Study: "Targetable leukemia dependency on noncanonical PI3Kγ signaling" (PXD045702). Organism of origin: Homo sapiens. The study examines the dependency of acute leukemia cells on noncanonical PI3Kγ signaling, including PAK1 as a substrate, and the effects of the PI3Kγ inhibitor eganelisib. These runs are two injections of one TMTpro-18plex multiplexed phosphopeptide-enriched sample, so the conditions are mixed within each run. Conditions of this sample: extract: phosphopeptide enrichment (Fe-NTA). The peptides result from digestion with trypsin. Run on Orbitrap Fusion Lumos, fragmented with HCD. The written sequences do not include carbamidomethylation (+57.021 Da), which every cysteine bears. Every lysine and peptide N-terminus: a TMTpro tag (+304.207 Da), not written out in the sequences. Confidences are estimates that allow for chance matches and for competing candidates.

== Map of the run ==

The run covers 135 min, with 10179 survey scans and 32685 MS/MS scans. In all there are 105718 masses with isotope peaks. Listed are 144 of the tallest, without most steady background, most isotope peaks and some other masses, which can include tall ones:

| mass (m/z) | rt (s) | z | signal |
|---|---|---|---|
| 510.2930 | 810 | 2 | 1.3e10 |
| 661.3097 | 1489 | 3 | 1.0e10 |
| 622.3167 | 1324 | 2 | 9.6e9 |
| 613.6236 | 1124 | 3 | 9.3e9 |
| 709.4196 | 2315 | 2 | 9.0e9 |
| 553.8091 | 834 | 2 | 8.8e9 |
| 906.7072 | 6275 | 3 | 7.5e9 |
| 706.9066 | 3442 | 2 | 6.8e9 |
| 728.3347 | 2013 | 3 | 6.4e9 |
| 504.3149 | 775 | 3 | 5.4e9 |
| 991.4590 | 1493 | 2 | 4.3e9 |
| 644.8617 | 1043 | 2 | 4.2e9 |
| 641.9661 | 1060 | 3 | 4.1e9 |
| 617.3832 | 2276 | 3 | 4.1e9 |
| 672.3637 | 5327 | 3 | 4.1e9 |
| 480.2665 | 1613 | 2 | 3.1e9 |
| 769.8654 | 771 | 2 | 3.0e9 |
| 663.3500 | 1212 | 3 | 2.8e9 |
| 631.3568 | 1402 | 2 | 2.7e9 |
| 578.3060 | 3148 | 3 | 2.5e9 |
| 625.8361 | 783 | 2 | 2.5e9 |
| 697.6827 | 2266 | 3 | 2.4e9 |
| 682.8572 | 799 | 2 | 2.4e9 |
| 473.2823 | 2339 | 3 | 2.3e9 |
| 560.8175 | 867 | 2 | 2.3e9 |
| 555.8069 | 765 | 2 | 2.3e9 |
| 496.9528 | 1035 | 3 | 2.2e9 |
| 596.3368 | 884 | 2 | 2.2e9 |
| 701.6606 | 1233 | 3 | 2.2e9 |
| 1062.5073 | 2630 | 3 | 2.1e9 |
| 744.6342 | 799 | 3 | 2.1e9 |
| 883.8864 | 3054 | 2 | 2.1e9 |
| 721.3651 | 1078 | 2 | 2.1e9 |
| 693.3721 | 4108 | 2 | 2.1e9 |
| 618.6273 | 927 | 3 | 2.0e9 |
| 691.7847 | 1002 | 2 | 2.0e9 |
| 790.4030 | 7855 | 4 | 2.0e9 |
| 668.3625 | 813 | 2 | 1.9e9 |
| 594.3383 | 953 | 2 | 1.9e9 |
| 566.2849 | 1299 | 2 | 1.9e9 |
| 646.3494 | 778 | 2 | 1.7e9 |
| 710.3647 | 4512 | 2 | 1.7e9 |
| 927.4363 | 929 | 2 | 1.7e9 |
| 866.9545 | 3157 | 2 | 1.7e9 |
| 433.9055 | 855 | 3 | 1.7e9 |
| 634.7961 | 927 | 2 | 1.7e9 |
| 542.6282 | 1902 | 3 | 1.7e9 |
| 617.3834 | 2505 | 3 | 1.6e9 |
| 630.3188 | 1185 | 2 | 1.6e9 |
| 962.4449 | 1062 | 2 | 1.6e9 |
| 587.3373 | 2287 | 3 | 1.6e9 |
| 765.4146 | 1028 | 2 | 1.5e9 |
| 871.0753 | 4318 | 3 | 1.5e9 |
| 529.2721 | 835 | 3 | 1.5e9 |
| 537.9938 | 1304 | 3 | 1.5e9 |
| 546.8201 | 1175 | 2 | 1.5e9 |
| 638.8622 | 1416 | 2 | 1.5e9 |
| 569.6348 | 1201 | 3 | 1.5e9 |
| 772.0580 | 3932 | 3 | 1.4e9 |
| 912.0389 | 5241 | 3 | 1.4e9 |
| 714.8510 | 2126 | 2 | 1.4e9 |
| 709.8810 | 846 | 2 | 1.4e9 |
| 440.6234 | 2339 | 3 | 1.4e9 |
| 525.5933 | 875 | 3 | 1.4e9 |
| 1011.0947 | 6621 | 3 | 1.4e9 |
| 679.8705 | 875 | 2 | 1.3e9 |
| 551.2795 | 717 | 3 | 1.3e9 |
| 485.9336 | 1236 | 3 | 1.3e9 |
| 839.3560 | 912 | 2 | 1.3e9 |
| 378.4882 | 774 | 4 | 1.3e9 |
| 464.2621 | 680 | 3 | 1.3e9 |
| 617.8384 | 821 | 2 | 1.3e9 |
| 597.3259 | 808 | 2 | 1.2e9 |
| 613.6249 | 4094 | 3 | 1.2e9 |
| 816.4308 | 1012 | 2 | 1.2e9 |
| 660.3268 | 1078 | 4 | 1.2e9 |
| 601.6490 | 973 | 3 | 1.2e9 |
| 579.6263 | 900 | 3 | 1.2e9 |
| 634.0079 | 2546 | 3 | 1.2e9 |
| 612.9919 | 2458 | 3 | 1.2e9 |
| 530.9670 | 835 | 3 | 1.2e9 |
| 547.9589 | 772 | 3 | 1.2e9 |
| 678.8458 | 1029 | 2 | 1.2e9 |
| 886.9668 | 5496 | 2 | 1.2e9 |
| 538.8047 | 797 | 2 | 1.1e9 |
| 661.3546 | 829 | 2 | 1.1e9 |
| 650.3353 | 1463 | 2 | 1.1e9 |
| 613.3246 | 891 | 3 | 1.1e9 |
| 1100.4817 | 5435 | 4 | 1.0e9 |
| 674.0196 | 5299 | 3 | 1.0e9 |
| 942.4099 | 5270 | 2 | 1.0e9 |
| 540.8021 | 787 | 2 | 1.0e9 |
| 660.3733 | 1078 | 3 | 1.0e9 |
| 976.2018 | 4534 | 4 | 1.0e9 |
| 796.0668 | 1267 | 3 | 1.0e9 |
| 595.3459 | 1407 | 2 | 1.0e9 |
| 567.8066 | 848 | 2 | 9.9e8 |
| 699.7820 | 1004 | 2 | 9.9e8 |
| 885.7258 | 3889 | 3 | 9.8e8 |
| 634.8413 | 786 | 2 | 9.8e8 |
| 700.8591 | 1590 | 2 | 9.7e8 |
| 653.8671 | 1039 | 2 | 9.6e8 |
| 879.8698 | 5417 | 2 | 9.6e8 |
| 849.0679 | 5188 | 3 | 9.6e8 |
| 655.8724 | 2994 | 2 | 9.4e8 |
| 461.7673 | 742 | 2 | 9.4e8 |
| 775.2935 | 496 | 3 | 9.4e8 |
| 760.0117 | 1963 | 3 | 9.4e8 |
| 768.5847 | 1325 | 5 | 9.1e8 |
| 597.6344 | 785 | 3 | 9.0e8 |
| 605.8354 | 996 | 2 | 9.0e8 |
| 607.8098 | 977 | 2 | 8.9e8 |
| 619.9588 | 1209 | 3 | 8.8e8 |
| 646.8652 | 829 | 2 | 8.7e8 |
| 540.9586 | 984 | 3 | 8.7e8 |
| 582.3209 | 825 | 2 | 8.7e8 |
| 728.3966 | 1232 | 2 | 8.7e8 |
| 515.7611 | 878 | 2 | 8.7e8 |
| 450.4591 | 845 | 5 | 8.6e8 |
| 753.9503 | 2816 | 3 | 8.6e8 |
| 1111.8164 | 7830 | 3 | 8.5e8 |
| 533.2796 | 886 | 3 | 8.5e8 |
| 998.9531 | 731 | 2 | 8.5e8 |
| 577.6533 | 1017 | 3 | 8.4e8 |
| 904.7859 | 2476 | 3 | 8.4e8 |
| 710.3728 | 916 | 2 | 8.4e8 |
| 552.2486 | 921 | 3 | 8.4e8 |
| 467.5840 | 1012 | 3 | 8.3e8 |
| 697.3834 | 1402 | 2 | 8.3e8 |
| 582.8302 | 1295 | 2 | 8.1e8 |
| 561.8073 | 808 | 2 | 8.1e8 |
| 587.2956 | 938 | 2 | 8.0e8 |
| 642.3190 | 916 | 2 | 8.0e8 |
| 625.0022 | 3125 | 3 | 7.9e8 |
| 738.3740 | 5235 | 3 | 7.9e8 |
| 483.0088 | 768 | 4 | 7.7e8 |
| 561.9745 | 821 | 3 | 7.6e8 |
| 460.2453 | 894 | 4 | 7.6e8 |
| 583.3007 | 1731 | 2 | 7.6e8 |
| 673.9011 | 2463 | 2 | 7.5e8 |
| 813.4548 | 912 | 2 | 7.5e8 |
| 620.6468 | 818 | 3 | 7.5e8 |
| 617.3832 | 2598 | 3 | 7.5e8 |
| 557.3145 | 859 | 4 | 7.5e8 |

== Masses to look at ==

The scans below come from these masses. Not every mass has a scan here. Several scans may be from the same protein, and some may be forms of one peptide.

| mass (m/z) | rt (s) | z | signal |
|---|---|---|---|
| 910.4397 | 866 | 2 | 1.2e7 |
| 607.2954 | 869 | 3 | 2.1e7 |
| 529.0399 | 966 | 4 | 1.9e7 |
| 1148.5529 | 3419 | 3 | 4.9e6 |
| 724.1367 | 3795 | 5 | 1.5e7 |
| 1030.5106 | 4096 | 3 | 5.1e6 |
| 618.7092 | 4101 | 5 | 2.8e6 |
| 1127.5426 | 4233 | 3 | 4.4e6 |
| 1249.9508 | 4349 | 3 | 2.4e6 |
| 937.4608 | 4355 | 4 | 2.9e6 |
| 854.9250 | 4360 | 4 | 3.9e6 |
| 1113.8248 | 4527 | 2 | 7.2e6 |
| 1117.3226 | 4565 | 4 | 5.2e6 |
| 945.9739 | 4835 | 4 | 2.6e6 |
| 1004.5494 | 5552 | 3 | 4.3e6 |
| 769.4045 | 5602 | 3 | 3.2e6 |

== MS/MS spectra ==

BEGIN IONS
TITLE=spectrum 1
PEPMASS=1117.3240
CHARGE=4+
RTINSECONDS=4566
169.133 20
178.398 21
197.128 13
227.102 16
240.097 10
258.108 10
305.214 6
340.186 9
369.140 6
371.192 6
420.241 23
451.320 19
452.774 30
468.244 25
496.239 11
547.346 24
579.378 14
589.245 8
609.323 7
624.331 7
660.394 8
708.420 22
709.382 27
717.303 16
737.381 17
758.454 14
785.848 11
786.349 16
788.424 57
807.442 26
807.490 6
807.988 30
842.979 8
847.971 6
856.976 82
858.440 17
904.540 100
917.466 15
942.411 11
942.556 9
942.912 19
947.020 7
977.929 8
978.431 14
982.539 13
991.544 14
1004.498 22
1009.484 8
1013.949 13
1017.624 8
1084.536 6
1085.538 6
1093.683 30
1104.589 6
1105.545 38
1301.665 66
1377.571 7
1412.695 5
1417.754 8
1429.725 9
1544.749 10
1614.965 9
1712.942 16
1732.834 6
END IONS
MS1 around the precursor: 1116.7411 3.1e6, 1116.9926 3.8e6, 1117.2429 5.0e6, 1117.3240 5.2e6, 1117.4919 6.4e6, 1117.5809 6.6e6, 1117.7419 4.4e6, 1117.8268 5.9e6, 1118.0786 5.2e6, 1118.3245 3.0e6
Possible peptides:
- SSVKT(ph)PEPVVPTAPELQPSTSTDQPVTSEPTSQVTR (confidence 40%)
- S(ph)SVKTPEPVVPTAPELQPSTSTDQPVTSEPTSQVTR (confidence 25%)
- SS(ph)VKTPEPVVPTAPELQPSTSTDQPVTSEPTSQVTR (confidence 20%)
Too few site-determining ions to place the modification firmly.
Protein: Mediator of DNA damage checkpoint protein 1 (MDC1, Q14676)
Interpreted peaks under the best match: b10^2 856.976 | y12 1301.665 | y7 788.424 | y10 1105.545 | b10-H3PO4^2 807.988 | b5-H3PO4 1093.683 | b7^2 709.382 | b9^2 807.442 | internal-PELQ 468.244 | b5-H3PO4^2 547.346 | y9 1004.498 | internal-PV-CO 169.133 | internal-PE 227.102 | b10 1712.942 | y8 917.466 | b13^2 991.544 | b9-H3PO4^2 758.454 | internal-PV 197.128 | b13-H2O^2 982.539 | internal-PTAPE 496.239 | y14 1544.749 | internal-PEL 340.186 | y13 1429.725 | b10-H3PO4 1614.965 | b13-H3PO4^2 942.556 | y19^2 1009.484 | b7 1417.754 | b7-H3PO4^2 660.394 | internal-PSTSTD 589.245 | b12-H2O^2 947.020 | internal-PTAPEL 609.323 | b10-H2O^2 847.971 | intact tag 305.214 | internal-ELQ 371.192 | b15^2 1104.589 | y16 1732.834 | y13-NH3 1412.695

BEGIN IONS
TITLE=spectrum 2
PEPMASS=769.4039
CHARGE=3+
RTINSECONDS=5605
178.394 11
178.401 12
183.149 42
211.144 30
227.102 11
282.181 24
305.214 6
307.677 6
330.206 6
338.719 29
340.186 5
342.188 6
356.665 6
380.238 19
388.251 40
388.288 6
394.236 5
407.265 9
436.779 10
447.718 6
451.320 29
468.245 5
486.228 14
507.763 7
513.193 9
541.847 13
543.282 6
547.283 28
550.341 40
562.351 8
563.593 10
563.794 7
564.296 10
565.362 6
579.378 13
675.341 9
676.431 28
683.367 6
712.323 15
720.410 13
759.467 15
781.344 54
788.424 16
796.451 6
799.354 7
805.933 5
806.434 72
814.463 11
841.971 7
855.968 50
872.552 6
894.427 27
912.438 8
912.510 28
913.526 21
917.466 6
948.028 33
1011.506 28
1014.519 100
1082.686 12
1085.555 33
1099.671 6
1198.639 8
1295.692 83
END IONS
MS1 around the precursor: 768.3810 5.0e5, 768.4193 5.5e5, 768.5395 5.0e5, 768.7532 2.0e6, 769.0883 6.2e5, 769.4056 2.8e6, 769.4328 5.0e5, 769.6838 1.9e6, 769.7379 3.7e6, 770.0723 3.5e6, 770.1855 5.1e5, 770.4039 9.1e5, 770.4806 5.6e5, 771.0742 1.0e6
Possible peptides:
- T(ph)PESIVPIAPELQPSTSR (confidence 99%)
Protein: Mediator of DNA damage checkpoint protein 1 (MDC1, Q14676)
Interpreted peaks: y9 1014.519 | y12 1295.692 | b4-H2O 781.344 | y10 1085.555 | y5 547.283 | b6 1011.506 | b5-H2O 894.427 | internal-PIA 282.181 | b6-H3PO4 913.526 | y7 788.424 | b3 712.323 | b1 486.228 | b5-H3PO4 814.463 | y6 675.341 | b5 912.438 | y11 1198.639 | b4 799.354 | y9^2 507.763 | intact tag 305.214 | y8 917.466 | y10^2 543.282 | internal-PELQ 468.245 | internal-PEL 340.186

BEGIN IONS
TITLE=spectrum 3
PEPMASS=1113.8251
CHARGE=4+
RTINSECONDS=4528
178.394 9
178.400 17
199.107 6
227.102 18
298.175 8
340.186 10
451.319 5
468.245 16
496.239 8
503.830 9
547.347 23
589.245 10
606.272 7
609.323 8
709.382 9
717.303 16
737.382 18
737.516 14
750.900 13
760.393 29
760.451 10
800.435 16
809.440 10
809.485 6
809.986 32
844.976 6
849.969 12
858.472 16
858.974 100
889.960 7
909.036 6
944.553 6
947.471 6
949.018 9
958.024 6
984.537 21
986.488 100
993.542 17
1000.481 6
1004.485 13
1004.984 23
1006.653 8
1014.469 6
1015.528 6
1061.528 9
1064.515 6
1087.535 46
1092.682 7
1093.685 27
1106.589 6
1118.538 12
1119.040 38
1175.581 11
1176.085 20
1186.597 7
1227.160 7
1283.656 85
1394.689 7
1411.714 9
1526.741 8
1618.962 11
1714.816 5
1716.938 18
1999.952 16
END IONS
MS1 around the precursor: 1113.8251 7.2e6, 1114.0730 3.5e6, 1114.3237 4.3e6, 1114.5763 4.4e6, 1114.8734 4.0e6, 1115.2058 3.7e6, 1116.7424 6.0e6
Possible peptides:
- SSVKT(ph)PETVVPTAPELQPSTSTDQPVTPEPTSQATR (confidence 40%)
- S(ph)SVKTPETVVPTAPELQPSTSTDQPVTPEPTSQATR (confidence 30%)
- SS(ph)VKTPETVVPTAPELQPSTSTDQPVTPEPTSQATR (confidence 20%)
Too few site-determining ions to place the modification firmly.
Protein: Mediator of DNA damage checkpoint protein 1 (MDC1, Q14676)
Interpreted peaks under the best match: y9 986.488 | b10^2 858.974 | y12 1283.656 | y10 1087.535 | b10-H3PO4^2 809.986 | y7 760.393 | b5-H3PO4 1093.685 | b5-H3PO4^2 547.347 | b13-H2O^2 984.537 | b10 1716.938 | internal-PE 227.102 | b13^2 993.542 | b9-H2O^2 800.435 | y19 1999.952 | internal-PELQ 468.245 | b8-H2O^2 750.900 | b10-H2O^2 849.969 | b10-H3PO4 1618.962 | b9^2 809.440 | internal-PEL 340.186 | internal-PSTSTD 589.245 | b9-H3PO4^2 760.451 | b12-H2O^2 949.018 | b7^2 709.382 | y13 1411.714 | internal-PTAPEL 609.323 | internal-PTAPE 496.239 | y14 1526.741 | internal-VPT 298.175 | y11 1186.597 | y13-NH3 1394.689 | b17^2 1227.160 | y19^2 1000.481 | b12-H3PO4^2 909.036 | b12^2 958.024 | internal-PT 199.107 | y20^2 1064.515 | b13-H3PO4^2 944.553 | b15^2 1106.589 | y16 1714.816

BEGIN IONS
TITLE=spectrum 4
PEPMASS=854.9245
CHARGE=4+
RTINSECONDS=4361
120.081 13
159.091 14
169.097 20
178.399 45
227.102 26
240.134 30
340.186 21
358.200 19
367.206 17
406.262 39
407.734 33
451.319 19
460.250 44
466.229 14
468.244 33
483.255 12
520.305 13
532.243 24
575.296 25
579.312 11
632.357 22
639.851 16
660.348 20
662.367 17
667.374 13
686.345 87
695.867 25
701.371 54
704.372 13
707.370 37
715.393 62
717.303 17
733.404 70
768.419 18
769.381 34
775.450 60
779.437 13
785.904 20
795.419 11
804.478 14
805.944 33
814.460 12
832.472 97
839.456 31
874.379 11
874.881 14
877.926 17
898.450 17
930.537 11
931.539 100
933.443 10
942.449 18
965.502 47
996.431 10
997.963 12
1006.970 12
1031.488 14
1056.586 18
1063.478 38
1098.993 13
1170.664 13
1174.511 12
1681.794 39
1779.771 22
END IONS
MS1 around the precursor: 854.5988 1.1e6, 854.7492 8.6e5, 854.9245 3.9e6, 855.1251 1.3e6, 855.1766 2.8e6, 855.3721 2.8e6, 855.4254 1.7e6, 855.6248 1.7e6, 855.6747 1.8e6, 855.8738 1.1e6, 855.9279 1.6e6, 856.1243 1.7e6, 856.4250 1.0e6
Possible peptides:
- TPETVVPAAPELQPSTSTDQPVT(ph)PEPTSR (confidence 90%)
Protein: Mediator of DNA damage checkpoint protein 1 (MDC1, Q14676)
Interpreted peaks: b6 931.539 | b5 832.472 | y6 686.345 | b4 733.404 | b4-H2O 715.393 | y9-H3PO4 965.502 | y4 460.250 | y16-H3PO4 1681.794 | b1 406.262 | y9 1063.478 | y7-H3PO4 769.381 | internal-PELQ 468.244 | internal-PAA 240.134 | internal-PE 227.102 | y9^2 532.243 | y16 1779.771 | b3 632.357 | internal-PEL 340.186 | internal-PA 169.097 | internal-PAAPE 466.229 | a5 804.478 | b9 1170.664 | y9-H3PO4^2 483.255 | y10-NH3 1174.511 | b5-H2O 814.460 | internal-PAAPEL 579.312

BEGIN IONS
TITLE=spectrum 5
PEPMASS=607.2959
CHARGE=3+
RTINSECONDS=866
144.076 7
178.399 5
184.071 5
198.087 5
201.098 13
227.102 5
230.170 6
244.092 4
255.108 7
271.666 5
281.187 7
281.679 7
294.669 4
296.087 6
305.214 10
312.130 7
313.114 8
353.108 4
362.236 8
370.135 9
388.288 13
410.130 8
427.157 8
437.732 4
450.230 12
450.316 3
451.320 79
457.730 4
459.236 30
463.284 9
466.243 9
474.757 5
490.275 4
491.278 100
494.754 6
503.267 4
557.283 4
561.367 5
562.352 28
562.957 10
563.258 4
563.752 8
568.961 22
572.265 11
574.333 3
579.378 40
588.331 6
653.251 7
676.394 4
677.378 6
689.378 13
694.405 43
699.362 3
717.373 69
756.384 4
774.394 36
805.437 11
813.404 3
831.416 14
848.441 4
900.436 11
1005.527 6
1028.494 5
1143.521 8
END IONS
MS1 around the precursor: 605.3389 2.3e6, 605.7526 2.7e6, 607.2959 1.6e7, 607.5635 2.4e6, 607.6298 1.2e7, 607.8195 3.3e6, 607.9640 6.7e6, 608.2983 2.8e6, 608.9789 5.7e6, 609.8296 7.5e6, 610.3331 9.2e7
Possible peptides:
- GEPEGGS(ph)QDQK (confidence 99%)
Protein: Mediator of DNA damage checkpoint protein 1 (MDC1, Q14676)
Interpreted peaks: b2 491.278 | y1 451.320 | b4 717.373 | y3 694.405 | y2 579.378 | b5 774.394 | y2-NH3 562.352 | b6 831.416 | a4 689.378 | y4-NH3 805.437 | b7-H3PO4 900.436 | intact tag 305.214 | a2 463.284 | b1 362.236 | b9-H3PO4 1143.521 | y2-NH3^2 281.679 | y3-NH3 677.378 | b3 588.331 | y7-H3PO4 1005.527 | internal-EP 227.102 | b8-H3PO4 1028.494 | y6-H3PO4^2 474.757 | y2-H2O 561.367 | y3-H2O 676.394 | y7-H3PO4^2 503.267 | b5-H2O 756.384 | internal-QD 244.092 | b6-H2O 813.404 | b4-H2O 699.362

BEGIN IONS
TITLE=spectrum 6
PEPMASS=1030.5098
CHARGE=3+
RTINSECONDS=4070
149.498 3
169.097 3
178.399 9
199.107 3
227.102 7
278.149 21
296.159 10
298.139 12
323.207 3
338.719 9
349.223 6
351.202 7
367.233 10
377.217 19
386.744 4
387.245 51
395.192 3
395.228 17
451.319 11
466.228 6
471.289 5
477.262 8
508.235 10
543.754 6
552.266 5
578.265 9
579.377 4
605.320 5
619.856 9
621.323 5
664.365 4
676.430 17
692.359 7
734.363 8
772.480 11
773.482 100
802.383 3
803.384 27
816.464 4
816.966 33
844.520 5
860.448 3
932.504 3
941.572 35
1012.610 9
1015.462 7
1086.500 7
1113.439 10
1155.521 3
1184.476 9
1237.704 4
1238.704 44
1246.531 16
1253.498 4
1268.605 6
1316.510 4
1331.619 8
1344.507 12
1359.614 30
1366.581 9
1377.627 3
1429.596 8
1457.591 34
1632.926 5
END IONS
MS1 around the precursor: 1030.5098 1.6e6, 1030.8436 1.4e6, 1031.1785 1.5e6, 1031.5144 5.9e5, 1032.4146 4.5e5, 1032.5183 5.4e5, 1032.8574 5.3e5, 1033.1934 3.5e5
Possible peptides:
- GDQES(ph)PDACLPPTVPEAPAPPQK (confidence 99%)
Protein: Mediator of DNA damage checkpoint protein 1 (MDC1, Q14676)
Interpreted peaks: y4 773.482 | y4^2 387.245 | y9 1238.704 | y6 941.572 | b10 1457.591 | y13^2 816.966 | b10-H3PO4 1359.614 | b5-H3PO4 803.384 | internal-PPT-H2O 278.149 | y3 676.430 | internal-PPTV 395.228 | b9-H3PO4 1246.531 | b9 1344.507 | internal-PEA 298.139 | y1 451.319 | b7 1113.439 | internal-PPT 296.159 | y3^2 338.719 | b8 1184.476 | y7 1012.610 | y9^2 619.856 | a10 1429.596 | b2 477.262 | b4 734.363 | b7-H3PO4 1015.462 | internal-PE 227.102 | b8-H3PO4 1086.500 | internal-PEAPA 466.228 | y5 844.520 | y6^2 471.289 | b3 605.320 | y13 1632.926 | internal-PPTVPE 621.323 | y2 579.377 | a9 1316.510 | internal-AP 169.097 | internal-PEAP 395.192 | internal-PT 199.107

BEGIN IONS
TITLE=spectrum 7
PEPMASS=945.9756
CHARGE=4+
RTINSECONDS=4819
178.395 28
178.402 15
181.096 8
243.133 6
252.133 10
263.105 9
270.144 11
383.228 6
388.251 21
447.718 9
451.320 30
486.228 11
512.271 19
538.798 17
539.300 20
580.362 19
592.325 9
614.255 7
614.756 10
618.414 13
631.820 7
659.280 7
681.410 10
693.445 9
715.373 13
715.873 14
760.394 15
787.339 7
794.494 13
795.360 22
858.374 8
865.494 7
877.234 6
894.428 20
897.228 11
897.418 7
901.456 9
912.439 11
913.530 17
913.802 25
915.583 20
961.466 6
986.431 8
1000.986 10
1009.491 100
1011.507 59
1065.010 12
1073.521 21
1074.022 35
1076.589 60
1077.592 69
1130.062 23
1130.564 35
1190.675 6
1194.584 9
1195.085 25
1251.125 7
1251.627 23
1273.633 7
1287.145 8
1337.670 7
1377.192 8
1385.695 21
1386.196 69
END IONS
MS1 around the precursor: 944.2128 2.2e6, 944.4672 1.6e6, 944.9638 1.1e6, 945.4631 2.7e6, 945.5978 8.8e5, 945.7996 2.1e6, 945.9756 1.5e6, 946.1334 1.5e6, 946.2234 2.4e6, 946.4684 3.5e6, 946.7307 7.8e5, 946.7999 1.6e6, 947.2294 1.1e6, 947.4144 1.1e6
Possible peptides:
- T(ph)PETVVPTALELQPSTSTDRPVTSEPTSQATR (confidence 90%)
Protein: Mediator of DNA damage checkpoint protein 1 (MDC1, Q14676)
Interpreted peaks: y19^2 1009.491 | b6 1011.507 | y20^2 isotope 1074.022 | y21^2 isotope 1130.564 | y21^2 1130.062 | b4-H2O 795.360 | y20^2 1073.521 | y26^2 1385.695 | b5-H2O 894.428 | internal-PTALE 512.271 | b6-H3PO4 913.530 | y7 760.394 | y13^2 isotope 715.873 | y13^2 715.373 | y20-NH3^2 1065.010 | b1 486.228 | b5 912.439 | internal-PTA 270.144 | internal-PTA-H2O 252.133 | y19-NH3^2 1000.986 | y22^2 1194.584 | y26-NH3^2 1377.192 | y23^2 1251.125 | y12 1273.633 | internal-PTAL 383.228

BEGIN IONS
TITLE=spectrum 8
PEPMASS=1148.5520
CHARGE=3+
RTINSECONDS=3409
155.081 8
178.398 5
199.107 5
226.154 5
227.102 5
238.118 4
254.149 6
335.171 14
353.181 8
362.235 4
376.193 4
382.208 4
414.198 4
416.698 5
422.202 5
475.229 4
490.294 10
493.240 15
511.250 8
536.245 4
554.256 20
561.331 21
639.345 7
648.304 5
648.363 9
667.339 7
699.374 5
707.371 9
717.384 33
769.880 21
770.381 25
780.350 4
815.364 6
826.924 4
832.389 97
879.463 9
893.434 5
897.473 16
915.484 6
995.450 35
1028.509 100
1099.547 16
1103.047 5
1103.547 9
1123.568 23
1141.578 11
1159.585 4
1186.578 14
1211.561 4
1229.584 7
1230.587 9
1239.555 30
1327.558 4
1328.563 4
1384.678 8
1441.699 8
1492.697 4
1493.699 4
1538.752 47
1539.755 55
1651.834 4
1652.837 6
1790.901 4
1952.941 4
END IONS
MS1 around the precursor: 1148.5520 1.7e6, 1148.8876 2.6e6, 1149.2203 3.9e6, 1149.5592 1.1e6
Possible peptides:
- GQASS(ph)PTPEPGVGAGDLPGPTSAPVPSGSQSGGR (confidence 95%)
Protein: Mediator of DNA damage checkpoint protein 1 (MDC1, Q14676)
Interpreted peaks: y11 1028.509 | y9 832.389 | y17 isotope 1539.755 | y17 1538.752 | b7-H2O 995.450 | b5-H3PO4 717.384 | b9 1239.555 | y17^2 isotope 770.381 | b3 561.331 | y17^2 769.880 | y12 1099.547 | y13 1186.578 | b9-H3PO4 1141.578 | b2 490.294 | y25^2 isotope 1103.547 | b4 648.363 | internal-PGPT 353.181 | y15 1384.678 | internal-PG 155.081 | internal-PGPTSA 511.250 | y16 1441.699 | b5 815.364 | internal-PGV 254.149 | y18 isotope 1652.837 | b7-H3PO4 915.484 | y7 648.304 | internal-PE 227.102 | internal-PT 199.107 | y9^2 416.698 | y25^2 1103.047 | y4 376.193 | internal-PGVGA 382.208 | y18 1651.834 | b12 isotope 1493.699 | a9 1211.561 | b12 1492.697 | b1 362.235

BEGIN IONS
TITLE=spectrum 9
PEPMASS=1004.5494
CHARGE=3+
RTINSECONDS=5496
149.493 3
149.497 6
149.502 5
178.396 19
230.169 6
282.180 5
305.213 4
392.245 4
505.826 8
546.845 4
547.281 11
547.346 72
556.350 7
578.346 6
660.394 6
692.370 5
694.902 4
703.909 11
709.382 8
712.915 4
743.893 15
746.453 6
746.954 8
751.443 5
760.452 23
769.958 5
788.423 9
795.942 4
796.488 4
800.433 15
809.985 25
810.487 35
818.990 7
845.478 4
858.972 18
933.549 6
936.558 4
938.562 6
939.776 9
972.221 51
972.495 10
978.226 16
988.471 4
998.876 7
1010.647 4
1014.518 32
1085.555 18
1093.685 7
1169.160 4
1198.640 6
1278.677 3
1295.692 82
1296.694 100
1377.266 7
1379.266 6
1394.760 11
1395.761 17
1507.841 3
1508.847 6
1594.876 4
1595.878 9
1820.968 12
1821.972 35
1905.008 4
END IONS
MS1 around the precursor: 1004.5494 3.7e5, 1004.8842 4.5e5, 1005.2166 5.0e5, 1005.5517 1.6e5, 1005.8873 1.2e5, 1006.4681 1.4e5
Compared with scan 2, the neutral mass is about 705.44 Da heavier. Shared peaks include scan 2's y5, y7, y9, y10, y11 and y12.
Possible peptides:
- SSVKT(ph)PESIVPIAPELQPSTSR (confidence 99%)
Protein: Mediator of DNA damage checkpoint protein 1 (MDC1, Q14676)
Interpreted peaks: y12 isotope 1296.694 | y12 1295.692 | b5-H3PO4^2 547.346 | b10-H3PO4^2 isotope 810.487 | y9 1014.518 | b10-H3PO4^2 809.985 | b9-H3PO4^2 760.452 | b10^2 858.972 | y10 1085.555 | y13 isotope 1395.761 | b9-H2O^2 800.433 | b8-H2O^2 743.893 | y17 1820.968 | y13 1394.760 | y5 547.281 | b8-H3PO4^2 703.909 | y7 788.423 | b4^2 505.826 | b7^2 709.382 | b5-H3PO4 1093.685 | precursor-NH3^3 998.876 | b7-H3PO4^2 660.394 | y14 isotope 1508.847 | b3 578.346 | y11 1198.640 | internal-PIA 282.180 | y15 1594.876 | intact tag 305.213 | b4 1010.647 | b1 392.245 | y14 1507.841

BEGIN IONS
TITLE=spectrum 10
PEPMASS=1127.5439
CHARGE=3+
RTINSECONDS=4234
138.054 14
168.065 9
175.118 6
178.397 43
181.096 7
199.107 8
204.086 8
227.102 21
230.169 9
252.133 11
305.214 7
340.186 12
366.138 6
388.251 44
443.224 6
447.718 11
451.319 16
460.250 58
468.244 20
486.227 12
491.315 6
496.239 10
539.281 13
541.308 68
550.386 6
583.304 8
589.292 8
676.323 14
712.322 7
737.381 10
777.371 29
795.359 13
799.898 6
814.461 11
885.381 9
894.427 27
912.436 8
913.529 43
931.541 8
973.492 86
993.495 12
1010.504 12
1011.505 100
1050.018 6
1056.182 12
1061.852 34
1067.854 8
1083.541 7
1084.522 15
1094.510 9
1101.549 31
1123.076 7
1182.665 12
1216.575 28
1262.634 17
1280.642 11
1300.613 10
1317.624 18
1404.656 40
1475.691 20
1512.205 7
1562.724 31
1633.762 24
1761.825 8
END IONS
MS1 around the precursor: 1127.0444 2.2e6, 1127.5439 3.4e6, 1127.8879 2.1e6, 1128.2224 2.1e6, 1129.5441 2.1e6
Possible peptides:
- T(ph)PETVVPTAPELQASASTDQPVTSEPTSR (confidence 90%)
Protein: Mediator of DNA damage checkpoint protein 1 (MDC1, Q14676)
Interpreted peaks: b6 1011.505 | y9 973.492 | y4 460.250 | b6-H3PO4 913.529 | y13 1404.656 | y10 1101.549 | y15 1562.724 | y7 777.371 | y11 1216.575 | b5-H2O 894.427 | y16 1633.762 | internal-PE 227.102 | internal-PELQ 468.244 | y14 1475.691 | y12 1317.624 | b9-H2O 1262.634 | y10-NH3 1084.522 | y6 676.323 | internal-PELQA 539.281 | b4-H2O 795.359 | b9-H3PO4 1182.665 | b6-H2O 993.495 | b1 486.227 | internal-PEL 340.186 | b9 1280.642 | b5-H3PO4 814.461 | internal-PTAPE 496.239 | b5 912.436 | internal-PT 199.107 | y17 1761.825 | y5 589.292 | intact tag 305.214 | internal-PT-H2O 181.096 | b3 712.322 | y10-H2O 1083.541 | y4-NH3 443.224 | y1 175.118

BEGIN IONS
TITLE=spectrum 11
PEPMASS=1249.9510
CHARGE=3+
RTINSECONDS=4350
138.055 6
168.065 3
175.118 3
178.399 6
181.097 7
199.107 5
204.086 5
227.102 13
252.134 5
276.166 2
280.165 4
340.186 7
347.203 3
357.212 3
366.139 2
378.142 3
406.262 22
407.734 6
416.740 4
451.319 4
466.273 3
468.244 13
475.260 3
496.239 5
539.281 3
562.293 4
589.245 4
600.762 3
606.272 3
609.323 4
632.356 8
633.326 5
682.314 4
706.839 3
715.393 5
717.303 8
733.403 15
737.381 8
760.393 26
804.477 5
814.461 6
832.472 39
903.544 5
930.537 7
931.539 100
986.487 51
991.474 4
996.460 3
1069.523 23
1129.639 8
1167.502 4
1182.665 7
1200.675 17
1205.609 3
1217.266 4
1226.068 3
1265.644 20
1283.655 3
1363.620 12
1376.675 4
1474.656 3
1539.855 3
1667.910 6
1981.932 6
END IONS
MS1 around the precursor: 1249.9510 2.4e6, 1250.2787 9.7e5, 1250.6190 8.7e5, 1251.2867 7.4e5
Possible peptides:
- TPETVVPTAPELQPSTSTDQPVT(ph)PEPTSQATR picked at isotope +1 (confidence 99%)
Protein: Mediator of DNA damage checkpoint protein 1 (MDC1, Q14676)
Interpreted peaks: b6 931.539 | y9 986.487 | b5 832.472 | y7 760.393 | y10-H3PO4 1069.523 | b1 406.262 | y12-H3PO4 1265.644 | b9 1200.675 | b4 733.403 | internal-PE 227.102 | internal-PELQ 468.244 | y12 1363.620 | b8 1129.639 | b3 632.356 | internal-PEL 340.186 | b9-H2O 1182.665 | internal-PT-H2O 181.097 | y19-H3PO4 1981.932 | b5-H2O 814.461 | b13 1667.910 | b4-H2O 715.393 | y12-H3PO4^2 633.326 | internal-PTAPE 496.239 | a5 804.477 | a6 903.544 | internal-PT 199.107 | internal-PSTSTD 589.245 | y12^2 682.314 | y19-H3PO4^2 991.474 | y10 1167.502 | y5 562.293 | internal-PTAPEL 609.323 | b12 1539.855 | y1 175.118 | y13-NH3 1474.656 | y3 347.203 | internal-PVT(ph) 378.142 | y4 475.260 | y2 276.166

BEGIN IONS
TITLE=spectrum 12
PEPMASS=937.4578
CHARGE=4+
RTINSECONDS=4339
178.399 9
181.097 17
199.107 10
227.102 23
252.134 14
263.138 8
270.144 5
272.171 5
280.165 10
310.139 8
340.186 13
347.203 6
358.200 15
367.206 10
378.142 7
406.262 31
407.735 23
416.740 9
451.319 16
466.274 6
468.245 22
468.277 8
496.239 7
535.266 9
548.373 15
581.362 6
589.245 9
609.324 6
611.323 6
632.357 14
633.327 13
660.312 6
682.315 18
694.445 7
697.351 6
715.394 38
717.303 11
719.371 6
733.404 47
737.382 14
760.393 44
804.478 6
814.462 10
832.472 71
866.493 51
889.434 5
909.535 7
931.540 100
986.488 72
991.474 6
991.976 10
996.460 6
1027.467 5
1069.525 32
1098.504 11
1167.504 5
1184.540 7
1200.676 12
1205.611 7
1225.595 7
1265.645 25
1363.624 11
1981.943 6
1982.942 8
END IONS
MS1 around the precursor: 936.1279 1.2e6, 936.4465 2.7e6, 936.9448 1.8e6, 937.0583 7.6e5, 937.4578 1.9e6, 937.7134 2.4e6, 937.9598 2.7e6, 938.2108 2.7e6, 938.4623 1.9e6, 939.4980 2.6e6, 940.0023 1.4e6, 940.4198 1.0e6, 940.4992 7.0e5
Possible peptides:
- TPETVVPTAPELQPSTSTDQPVT(ph)PEPTSQATR (confidence 90%)
Protein: Mediator of DNA damage checkpoint protein 1 (MDC1, Q14676)
Interpreted peaks: b6 931.540 | y9 986.488 | b5 832.472 | b4 733.404 | y7 760.393 | b4-H2O 715.394 | y10-H3PO4 1069.525 | b1 406.262 | y12-H3PO4 1265.645 | internal-PE 227.102 | internal-PELQ 468.245 | y12^2 682.315 | internal-PT-H2O 181.097 | b3 632.357 | internal-PTA-H2O 252.134 | internal-PEL 340.186 | y12-H3PO4^2 633.327 | b9 1200.676 | y12 1363.624 | internal-PT 199.107 | b5-H2O 814.462 | y19-H3PO4^2 isotope 991.976 | y10-H3PO4^2 535.266 | internal-PSTSTD 589.245 | y19-H3PO4 isotope 1982.942 | internal-PVT(ph) 378.142 | internal-PTAPE 496.239 | internal-PTAPEL 609.324 | y13-H3PO4^2 697.351 | a5 804.478 | y19-H3PO4^2 991.474 | y3 347.203 | y19-H3PO4 1981.943 | internal-PTA 270.144 | y10 1167.504 | y8 889.434

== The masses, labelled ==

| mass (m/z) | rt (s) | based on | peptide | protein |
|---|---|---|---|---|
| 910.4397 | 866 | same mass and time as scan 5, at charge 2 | GEPEGGS(ph)QDQK | MDC1 |
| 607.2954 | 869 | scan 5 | GEPEGGS(ph)QDQK | MDC1 |
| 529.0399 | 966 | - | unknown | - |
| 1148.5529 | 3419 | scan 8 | GQASS(ph)PTPEPGVGAGDLPGPTSAPVPSGSQSGGR | MDC1 |
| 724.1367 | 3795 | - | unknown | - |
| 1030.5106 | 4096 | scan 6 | GDQES(ph)PDACLPPTVPEAPAPPQK | MDC1 |
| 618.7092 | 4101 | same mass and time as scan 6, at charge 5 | GDQES(ph)PDACLPPTVPEAPAPPQK | MDC1 |
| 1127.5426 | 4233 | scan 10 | T(ph)PETVVPTAPELQASASTDQPVTSEPTSR | MDC1 |
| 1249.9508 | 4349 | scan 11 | TPETVVPTAPELQPSTSTDQPVT(ph)PEPTSQATR picked at isotope +1 | MDC1 |
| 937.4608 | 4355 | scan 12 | TPETVVPTAPELQPSTSTDQPVT(ph)PEPTSQATR | MDC1 |
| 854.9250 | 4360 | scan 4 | TPETVVPAAPELQPSTSTDQPVT(ph)PEPTSR | MDC1 |
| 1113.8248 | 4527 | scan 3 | SSVKT(ph)PETVVPTAPELQPSTSTDQPVTPEPTSQATR (site uncertain) | MDC1 |
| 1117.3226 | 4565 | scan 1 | SSVKT(ph)PEPVVPTAPELQPSTSTDQPVTSEPTSQVTR (site uncertain) | MDC1 |
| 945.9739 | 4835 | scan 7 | T(ph)PETVVPTALELQPSTSTDRPVTSEPTSQATR | MDC1 |
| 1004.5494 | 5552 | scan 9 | SSVKT(ph)PESIVPIAPELQPSTSR | MDC1 |
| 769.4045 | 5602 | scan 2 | T(ph)PESIVPIAPELQPSTSR | MDC1 |

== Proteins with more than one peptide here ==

- Scans 1, 2, 3, 4, 5, 6, 7, 8, 9, 10, 11 and 12: 11 peptides of Mediator of DNA damage checkpoint protein 1 (MDC1, Q14676). These scans cover residues 949-993, 1029-1051, 1153-1188, 1198-1229, 1440-1475, 1485-1513, 1526-1554 and 1563-1584 of its 2089 residues.